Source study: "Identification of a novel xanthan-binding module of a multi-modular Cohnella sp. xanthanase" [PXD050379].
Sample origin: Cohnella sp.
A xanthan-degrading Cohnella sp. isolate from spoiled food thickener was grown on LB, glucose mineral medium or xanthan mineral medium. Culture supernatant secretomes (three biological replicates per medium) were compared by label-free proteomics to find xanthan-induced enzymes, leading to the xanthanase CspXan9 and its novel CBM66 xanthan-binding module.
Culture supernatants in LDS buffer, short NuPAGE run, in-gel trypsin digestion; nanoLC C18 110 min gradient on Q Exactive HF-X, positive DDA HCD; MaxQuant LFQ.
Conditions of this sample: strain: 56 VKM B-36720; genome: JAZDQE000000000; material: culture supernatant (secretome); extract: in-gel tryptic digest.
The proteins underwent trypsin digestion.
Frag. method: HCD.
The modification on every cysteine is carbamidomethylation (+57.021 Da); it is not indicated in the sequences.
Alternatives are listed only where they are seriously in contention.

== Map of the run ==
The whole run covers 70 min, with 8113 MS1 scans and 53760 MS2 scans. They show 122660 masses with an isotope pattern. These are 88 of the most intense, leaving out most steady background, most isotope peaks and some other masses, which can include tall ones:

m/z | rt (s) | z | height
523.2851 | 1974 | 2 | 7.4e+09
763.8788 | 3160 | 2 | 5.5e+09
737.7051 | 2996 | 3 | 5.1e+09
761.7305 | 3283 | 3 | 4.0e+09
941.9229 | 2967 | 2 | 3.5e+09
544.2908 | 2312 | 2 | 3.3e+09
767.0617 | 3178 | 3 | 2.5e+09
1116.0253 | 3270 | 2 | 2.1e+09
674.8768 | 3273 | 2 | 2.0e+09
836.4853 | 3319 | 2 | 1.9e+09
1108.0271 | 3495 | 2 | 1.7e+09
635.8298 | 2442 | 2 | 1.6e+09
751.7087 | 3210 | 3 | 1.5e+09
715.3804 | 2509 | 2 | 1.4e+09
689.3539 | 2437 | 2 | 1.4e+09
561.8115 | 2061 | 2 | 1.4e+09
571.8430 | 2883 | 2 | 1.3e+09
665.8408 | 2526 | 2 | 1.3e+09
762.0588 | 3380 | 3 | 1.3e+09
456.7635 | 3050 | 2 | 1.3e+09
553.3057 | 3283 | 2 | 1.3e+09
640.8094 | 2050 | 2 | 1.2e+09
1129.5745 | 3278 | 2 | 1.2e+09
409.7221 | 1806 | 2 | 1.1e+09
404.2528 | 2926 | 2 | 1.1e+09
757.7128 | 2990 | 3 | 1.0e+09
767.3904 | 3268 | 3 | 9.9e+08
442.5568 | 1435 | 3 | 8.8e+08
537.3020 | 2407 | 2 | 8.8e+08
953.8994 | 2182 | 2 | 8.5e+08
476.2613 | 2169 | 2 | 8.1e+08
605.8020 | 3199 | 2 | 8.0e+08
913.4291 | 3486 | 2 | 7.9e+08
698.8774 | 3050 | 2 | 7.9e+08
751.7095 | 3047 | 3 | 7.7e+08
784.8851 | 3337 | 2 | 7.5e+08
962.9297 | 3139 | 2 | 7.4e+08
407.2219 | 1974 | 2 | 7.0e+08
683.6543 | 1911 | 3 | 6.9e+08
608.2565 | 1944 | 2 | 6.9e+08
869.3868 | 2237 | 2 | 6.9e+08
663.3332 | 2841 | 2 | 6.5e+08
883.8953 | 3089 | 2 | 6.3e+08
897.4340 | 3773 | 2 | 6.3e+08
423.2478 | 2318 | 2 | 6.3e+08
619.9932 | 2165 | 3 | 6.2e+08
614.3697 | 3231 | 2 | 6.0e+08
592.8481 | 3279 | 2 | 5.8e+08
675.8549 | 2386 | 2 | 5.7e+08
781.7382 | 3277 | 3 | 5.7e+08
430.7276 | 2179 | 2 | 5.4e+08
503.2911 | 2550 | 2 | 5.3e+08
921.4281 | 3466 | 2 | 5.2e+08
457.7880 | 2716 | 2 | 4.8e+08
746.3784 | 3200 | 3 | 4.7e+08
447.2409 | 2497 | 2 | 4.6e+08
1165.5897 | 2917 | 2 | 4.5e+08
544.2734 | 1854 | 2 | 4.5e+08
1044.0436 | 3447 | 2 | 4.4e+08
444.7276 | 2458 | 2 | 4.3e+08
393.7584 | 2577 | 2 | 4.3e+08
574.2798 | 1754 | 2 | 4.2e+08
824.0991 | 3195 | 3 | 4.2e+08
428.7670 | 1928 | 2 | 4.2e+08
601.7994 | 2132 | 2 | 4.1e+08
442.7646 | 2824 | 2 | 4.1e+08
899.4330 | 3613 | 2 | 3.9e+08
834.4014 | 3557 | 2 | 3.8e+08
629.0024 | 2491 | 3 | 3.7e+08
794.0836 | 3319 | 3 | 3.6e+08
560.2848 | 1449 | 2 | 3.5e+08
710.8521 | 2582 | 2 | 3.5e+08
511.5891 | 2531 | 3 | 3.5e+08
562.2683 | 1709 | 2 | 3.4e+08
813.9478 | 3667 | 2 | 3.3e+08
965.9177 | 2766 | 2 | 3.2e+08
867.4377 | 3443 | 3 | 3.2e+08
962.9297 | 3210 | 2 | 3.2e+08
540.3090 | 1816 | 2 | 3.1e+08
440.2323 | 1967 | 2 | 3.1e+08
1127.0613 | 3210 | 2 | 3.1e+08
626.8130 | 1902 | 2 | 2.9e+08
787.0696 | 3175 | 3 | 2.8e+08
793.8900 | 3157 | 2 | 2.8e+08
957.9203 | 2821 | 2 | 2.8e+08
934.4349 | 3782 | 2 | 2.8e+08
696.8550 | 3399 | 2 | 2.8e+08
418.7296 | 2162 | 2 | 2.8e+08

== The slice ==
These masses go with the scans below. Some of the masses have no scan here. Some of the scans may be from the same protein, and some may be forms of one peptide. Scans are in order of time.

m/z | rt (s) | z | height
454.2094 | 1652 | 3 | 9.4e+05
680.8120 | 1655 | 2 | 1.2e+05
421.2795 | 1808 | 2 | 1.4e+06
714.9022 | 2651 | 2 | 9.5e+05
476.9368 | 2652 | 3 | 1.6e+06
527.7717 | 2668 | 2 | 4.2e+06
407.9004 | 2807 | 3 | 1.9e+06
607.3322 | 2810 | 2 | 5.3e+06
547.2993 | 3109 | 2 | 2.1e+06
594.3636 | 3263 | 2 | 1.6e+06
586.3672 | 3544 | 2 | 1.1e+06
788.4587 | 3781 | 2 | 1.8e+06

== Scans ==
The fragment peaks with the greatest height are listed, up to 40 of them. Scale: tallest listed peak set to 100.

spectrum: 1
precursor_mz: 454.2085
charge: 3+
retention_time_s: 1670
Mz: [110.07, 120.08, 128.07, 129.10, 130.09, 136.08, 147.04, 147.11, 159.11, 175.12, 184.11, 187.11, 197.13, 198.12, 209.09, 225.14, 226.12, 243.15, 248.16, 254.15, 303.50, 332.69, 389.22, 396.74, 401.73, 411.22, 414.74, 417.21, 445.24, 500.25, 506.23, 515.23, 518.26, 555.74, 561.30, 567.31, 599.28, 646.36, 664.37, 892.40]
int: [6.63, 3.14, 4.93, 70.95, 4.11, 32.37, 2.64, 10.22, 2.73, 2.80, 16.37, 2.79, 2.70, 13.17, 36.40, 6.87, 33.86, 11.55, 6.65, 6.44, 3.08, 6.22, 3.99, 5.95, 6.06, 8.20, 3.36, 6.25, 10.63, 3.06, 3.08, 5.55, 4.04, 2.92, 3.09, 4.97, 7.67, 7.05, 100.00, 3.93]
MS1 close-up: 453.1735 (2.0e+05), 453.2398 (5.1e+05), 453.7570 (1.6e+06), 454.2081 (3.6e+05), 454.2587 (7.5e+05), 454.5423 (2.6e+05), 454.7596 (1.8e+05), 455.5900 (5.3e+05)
Labelled peaks: 175.12 [y1], 561.30 [y5], 892.40 [y8], 515.23 [y9^2], 599.28 [y11^2], 506.23 [y9-18^2], 110.07 [imm. H], 136.08 [imm. Y]
Best match: YPAHSEDSDALR
How sure: very likely

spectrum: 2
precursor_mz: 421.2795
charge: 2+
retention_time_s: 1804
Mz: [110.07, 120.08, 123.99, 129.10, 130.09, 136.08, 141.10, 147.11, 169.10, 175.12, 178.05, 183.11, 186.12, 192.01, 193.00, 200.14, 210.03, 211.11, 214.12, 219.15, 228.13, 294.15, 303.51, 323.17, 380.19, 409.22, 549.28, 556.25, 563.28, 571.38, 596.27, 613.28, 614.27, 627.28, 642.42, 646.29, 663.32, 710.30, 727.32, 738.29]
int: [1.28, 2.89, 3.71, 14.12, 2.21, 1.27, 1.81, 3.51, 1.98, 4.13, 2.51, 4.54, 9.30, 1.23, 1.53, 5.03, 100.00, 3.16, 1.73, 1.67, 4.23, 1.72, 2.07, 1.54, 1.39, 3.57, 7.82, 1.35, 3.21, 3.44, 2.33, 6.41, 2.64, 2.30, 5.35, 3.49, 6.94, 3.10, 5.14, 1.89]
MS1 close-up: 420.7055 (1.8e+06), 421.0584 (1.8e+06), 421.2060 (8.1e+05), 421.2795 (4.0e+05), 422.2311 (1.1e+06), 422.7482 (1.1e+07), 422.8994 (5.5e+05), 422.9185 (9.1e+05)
Labelled peaks: 147.11 [y1], 571.38 [y5], 642.42 [y6], 200.14 [b2], 129.10 [y1-18], 130.09 [y1-17], 183.11 [b2-17]
Best match: AKAPLTIK
How sure: very likely

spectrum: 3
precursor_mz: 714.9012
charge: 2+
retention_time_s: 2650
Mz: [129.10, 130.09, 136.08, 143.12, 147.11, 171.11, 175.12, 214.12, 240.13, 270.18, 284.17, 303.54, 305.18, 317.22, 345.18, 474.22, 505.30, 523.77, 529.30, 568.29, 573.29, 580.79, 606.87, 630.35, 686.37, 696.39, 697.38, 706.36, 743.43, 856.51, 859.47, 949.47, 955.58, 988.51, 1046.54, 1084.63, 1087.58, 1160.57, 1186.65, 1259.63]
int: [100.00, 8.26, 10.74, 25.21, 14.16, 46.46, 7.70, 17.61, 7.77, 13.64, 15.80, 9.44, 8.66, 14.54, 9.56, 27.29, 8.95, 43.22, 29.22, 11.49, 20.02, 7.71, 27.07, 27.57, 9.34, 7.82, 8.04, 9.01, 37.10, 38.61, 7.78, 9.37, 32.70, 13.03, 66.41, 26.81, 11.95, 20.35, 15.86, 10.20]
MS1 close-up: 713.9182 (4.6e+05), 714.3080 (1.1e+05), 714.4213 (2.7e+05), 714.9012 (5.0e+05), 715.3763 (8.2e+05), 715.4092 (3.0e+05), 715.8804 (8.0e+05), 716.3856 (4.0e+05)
Labelled peaks: 147.11 [y1], 317.22 [y3], 529.30 [y5], 630.35 [y6], 743.43 [y7], 856.51 [y8], 955.58 [y9], 1084.63 [y10], 606.87 [y11^2], 345.18 [b3], 474.22 [b4], 573.29 [b5], 686.37 [b6], 129.10 [y1-18], 130.09 [y1-17]
Best match: SEKEVLLTPDGLK
How sure: near certain

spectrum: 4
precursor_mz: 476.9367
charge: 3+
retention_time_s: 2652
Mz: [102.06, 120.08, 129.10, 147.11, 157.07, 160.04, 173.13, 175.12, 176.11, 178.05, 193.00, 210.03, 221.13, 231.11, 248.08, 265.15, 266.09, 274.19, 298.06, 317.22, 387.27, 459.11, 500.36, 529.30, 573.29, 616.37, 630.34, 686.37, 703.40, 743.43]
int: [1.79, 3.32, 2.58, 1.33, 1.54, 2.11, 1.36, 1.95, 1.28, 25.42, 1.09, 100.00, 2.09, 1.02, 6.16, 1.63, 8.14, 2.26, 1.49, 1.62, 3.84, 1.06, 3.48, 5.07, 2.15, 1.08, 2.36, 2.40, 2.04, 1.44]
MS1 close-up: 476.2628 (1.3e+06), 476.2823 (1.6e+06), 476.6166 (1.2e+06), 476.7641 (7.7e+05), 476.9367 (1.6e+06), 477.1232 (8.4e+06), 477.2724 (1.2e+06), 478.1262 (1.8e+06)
Same neutral mass as scan 3, at another charge and at about the same time. Recurring here: scan 3's b5, b6, y1, y3, y5, y6 and y7.
Labelled peaks: 147.11 [y1], 317.22 [y3], 529.30 [y5], 265.15 [y5^2], 630.34 [y6], 743.43 [y7], 573.29 [b5], 686.37 [b6], 129.10 [y1-18], 102.06 [imm. E]
Best match: SEKEVLLTPDGLK
How sure: very likely

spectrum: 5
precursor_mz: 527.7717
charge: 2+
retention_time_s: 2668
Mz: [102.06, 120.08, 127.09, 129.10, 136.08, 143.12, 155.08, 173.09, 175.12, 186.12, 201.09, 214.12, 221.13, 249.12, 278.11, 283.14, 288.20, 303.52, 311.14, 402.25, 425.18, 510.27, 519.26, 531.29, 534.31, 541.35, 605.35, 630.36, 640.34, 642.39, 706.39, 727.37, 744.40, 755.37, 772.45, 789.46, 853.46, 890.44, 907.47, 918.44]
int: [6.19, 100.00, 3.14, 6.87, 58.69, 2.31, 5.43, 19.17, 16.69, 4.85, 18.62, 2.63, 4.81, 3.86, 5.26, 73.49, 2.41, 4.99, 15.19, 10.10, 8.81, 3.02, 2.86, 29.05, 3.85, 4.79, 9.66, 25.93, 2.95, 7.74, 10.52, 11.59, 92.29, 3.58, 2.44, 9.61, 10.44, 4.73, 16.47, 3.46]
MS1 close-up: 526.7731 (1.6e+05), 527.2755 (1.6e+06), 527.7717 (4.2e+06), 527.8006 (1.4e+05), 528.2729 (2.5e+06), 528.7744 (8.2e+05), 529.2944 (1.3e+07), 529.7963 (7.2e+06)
Labelled peaks: 175.12 [y1], 288.20 [y2], 402.25 [y3], 531.29 [y4], 630.36 [y5], 744.40 [y6], 907.47 [y7], 311.14 [b2], 425.18 [b3], 727.37 [y6-17], 890.44 [y7-17], 283.14 [a2], 519.26 [prec-17^2], 186.12 [internal NV-28], 214.12 [internal NV], 278.11 [internal YN], 102.06 [imm. E], 120.08 [imm. F], 136.08 [imm. Y]
Best match: FYNVENLR
How sure: near certain
Probably co-isolated: AEFTAM[Oxidation]LVR (2+), giving 201.09 [b2], 534.31 [y4], 605.35 [y5], 706.39 [y6], 853.46 [y7]

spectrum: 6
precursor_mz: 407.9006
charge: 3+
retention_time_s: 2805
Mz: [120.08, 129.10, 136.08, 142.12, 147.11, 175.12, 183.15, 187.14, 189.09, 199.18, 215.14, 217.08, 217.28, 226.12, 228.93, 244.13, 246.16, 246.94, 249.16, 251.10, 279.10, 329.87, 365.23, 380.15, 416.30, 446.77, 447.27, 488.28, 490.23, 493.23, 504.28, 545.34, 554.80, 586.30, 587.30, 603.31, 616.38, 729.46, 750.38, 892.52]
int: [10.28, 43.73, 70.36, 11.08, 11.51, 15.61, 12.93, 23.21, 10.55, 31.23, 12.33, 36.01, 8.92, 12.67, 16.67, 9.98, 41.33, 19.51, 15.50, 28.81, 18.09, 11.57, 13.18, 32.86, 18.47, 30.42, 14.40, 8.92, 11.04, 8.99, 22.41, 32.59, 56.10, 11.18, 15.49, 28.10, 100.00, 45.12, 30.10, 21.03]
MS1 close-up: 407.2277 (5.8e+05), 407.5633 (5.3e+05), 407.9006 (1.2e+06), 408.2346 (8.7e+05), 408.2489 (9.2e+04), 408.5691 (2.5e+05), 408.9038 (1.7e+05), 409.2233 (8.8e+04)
Labelled peaks: 147.11 [y1], 416.30 [y3], 545.34 [y4], 616.38 [y5], 729.46 [y6], 365.23 [y6^2], 892.52 [y7], 446.77 [y7^2], 504.28 [y8^2], 554.80 [y9^2], 215.14 [b2], 493.23 [b4], 129.10 [y1-18], 187.14 [a2], 189.09 [internal TD-28], 217.08 [internal TD], 251.10 [internal DY-28], 279.10 [internal DY], 380.15 [internal TDY], 136.08 [imm. Y]
Best match: ITDYLAELRK
How sure: near certain

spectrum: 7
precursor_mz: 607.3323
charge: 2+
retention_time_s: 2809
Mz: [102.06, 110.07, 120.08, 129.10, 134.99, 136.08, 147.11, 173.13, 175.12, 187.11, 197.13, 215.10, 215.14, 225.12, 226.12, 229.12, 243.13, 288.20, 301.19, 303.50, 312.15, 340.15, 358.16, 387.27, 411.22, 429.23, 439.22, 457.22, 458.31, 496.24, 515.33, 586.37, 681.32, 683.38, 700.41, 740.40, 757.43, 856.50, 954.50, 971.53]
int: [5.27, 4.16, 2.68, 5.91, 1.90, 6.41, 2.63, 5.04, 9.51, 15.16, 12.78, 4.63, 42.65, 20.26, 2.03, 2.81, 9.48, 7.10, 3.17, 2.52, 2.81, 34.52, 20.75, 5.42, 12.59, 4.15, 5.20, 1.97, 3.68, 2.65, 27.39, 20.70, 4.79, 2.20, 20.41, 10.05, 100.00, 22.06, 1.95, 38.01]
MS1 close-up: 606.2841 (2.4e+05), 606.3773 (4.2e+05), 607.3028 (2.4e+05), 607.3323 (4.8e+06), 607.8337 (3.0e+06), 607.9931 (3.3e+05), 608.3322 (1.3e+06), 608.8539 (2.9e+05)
Labelled peaks: 175.12 [y1], 288.20 [y2], 387.27 [y3], 458.31 [y4], 515.33 [y5], 586.37 [y6], 700.41 [y7], 757.43 [y8], 856.50 [y9], 971.53 [y10], 243.13 [b2], 358.16 [b3], 683.38 [y7-17], 740.40 [y8-17], 954.50 [y10-17], 225.12 [b2-18], 340.15 [b3-18], 439.22 [b4-18], 496.24 [b5-18], 681.32 [b7-18], 102.06 [a1], 215.14 [a2], 187.11 [internal DV-28], 215.10 [internal DV], 229.12 [internal LD], 226.12 [b2-18 13C]
Best match: ELDVGNAGAVLR
How sure: near certain

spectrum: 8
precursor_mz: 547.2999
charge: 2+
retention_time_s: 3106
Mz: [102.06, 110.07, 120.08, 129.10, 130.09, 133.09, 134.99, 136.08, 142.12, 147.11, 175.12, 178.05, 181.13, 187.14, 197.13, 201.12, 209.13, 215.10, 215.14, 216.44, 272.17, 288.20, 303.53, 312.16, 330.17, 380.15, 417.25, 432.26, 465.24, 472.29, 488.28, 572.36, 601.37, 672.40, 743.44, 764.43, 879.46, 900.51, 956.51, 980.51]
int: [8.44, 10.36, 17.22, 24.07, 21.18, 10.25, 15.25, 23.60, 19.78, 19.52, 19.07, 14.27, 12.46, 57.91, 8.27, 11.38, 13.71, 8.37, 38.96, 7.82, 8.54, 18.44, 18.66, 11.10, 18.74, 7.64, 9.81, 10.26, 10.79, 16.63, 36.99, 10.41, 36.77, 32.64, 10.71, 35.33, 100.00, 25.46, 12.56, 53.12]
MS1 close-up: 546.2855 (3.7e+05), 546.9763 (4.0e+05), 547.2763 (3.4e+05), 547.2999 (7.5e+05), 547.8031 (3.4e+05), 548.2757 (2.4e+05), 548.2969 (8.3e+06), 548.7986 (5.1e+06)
Compared with scan 6, this peptide measures about 128.09 Da lighter. Recurring here: scan 6's b2. Moved by the same mass: that scan's y3 to 288.20 (y2 here), y4 to 417.25 (y3 here), y5 to 488.28 (y4 here), y6 to 601.37 (y5 here), y7 to 764.43 (y6 here).
Labelled peaks: 175.12 [y1], 288.20 [y2], 417.25 [y3], 488.28 [y4], 601.37 [y5], 764.43 [y6], 879.46 [y7], 980.51 [y8], 215.14 [b2], 330.17 [b3], 197.13 [b2-18], 312.16 [b3-18], 187.14 [a2], 380.15 [internal TDY], 102.06 [imm. E], 136.08 [imm. Y]
Best match: ITDYLAELR
How sure: near certain

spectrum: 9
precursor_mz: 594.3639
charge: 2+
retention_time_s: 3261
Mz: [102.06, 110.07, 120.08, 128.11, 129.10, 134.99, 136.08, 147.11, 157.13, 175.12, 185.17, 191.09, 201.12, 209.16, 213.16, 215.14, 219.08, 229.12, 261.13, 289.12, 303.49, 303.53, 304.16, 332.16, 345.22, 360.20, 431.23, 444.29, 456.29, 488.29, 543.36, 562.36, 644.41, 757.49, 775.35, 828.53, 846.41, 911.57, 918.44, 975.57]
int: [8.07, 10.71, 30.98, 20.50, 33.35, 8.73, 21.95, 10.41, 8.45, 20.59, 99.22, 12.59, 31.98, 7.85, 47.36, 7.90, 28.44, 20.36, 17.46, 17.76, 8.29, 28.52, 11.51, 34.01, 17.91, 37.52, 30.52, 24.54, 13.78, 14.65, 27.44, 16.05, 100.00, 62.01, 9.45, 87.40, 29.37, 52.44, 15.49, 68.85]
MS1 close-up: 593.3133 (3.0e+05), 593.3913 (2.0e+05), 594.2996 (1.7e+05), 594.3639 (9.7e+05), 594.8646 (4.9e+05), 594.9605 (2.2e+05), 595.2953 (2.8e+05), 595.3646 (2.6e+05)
Labelled peaks: 175.12 [y1], 345.22 [y3], 444.29 [y4], 543.36 [y5], 644.41 [y6], 757.49 [y7], 828.53 [y8], 975.57 [y9], 488.29 [y9^2], 213.16 [b2], 360.20 [b3], 431.23 [b4], 911.57 [y9-64], 456.29 [y9-64^2], 185.17 [a2], 562.36 [prec-64^2], 191.09 [internal M[Oxidation]A-28], 201.12 [internal TV], 215.14 [internal LT], 219.08 [internal M[Oxidation]A], 261.13 [internal IM[Oxidation]], 332.16 [internal IM[Oxidation]A]
Best match: VIM[Oxidation]ALTVVGLR
How sure: near certain

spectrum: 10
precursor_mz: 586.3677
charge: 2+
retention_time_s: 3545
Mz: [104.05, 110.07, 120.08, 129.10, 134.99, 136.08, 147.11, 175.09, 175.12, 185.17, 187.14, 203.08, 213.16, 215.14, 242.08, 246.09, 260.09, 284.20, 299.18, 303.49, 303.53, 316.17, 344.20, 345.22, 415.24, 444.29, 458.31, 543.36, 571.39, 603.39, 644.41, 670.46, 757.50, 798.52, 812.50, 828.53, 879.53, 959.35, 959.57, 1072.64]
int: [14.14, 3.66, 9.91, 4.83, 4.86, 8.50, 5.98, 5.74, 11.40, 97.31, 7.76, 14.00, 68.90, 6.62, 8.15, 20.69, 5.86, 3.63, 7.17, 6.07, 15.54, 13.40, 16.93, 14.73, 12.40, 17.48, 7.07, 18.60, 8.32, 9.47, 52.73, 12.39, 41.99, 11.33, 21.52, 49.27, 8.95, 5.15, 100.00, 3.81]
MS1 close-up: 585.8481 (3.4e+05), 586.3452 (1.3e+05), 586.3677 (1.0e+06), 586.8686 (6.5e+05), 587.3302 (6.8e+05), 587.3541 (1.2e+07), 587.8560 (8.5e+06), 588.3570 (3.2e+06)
Relative to scan 9, this peptide measures about 15.99 Da lighter. Shared peaks include scan 9's b2, y1, y3, y4, y5, y6, y7 and y8. Moved by the same mass: scan 9's b3 to 344.20, b4 to 415.24, y9 to 959.57.
Labelled peaks: 175.12 [y1], 345.22 [y3], 444.29 [y4], 543.36 [y5], 644.41 [y6], 757.50 [y7], 828.53 [y8], 959.57 [y9], 1072.64 [y10], 213.16 [b2], 344.20 [b3], 415.24 [b4], 185.17 [a2], 175.09 [internal MA-28], 187.14 [internal LT-28], 203.08 [internal MA], 215.14 [internal LT], 316.17 [internal IMA], 104.05 [imm. M]
Best match: VIMALTVVGLR
How sure: near certain
Probably co-isolated: DSGLQVIIGLR (2+), giving 260.09 [b3], 458.31 [y4], 571.39 [y5], 670.46 [y6], 798.52 [y7]

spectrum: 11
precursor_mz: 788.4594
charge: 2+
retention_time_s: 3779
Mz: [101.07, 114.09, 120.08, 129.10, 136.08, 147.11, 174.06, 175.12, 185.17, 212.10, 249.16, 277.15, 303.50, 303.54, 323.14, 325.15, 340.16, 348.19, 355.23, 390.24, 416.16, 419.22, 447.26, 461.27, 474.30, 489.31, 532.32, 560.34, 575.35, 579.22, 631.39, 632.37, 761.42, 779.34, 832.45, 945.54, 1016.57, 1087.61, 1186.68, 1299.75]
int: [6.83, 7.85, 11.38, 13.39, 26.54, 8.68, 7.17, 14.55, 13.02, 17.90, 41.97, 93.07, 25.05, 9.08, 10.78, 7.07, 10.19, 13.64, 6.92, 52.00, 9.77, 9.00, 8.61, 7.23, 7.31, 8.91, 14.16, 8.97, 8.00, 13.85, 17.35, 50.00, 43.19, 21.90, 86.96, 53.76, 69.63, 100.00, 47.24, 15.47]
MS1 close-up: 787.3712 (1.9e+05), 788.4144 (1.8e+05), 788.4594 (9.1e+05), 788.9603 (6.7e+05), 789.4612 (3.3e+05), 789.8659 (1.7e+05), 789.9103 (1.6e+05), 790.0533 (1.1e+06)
Labelled peaks: 175.12 [y1], 474.30 [y4], 575.35 [y5], 632.37 [y6], 761.42 [y7], 832.45 [y8], 945.54 [y9], 1016.57 [y10], 1087.61 [y11], 1186.68 [y12], 277.15 [b2], 390.24 [b3], 489.31 [b4], 560.34 [b5], 631.39 [b6], 249.16 [a2], 355.23 [internal LVAA], 136.08 [imm. Y]
Best match: YLLVAALAEGTSVIR
How sure: near certain

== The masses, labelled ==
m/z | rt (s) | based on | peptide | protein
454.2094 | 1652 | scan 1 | YPAHSEDSDALR | aroA
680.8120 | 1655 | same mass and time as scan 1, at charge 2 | YPAHSEDSDALR | aroA
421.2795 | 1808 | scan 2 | AKAPLTIK | aroA
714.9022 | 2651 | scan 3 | SEKEVLLTPDGLK | greA
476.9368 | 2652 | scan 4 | SEKEVLLTPDGLK | greA
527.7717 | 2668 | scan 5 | FYNVENLR | aroA
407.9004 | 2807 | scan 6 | ITDYLAELRK | aroA
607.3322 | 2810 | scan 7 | ELDVGNAGAVLR | aroA
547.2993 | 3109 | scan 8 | ITDYLAELR | aroA
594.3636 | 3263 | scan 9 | VIM[Oxidation]ALTVVGLR | aroA
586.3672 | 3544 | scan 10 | VIMALTVVGLR | aroA
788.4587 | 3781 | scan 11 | YLLVAALAEGTSVIR | aroA

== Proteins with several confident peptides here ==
- Scans 1, 2, 5, 6, 7, 8, 9, 10 and 11: 8 peptides of 3-phosphoshikimate 1-carboxyvinyltransferase (aroA, A0ABT6TJL7, Cohnella hashimotonis). These scans cover residues 27-53, 84-95, 328-335, 342-351 and 386-404 of its 431 residues.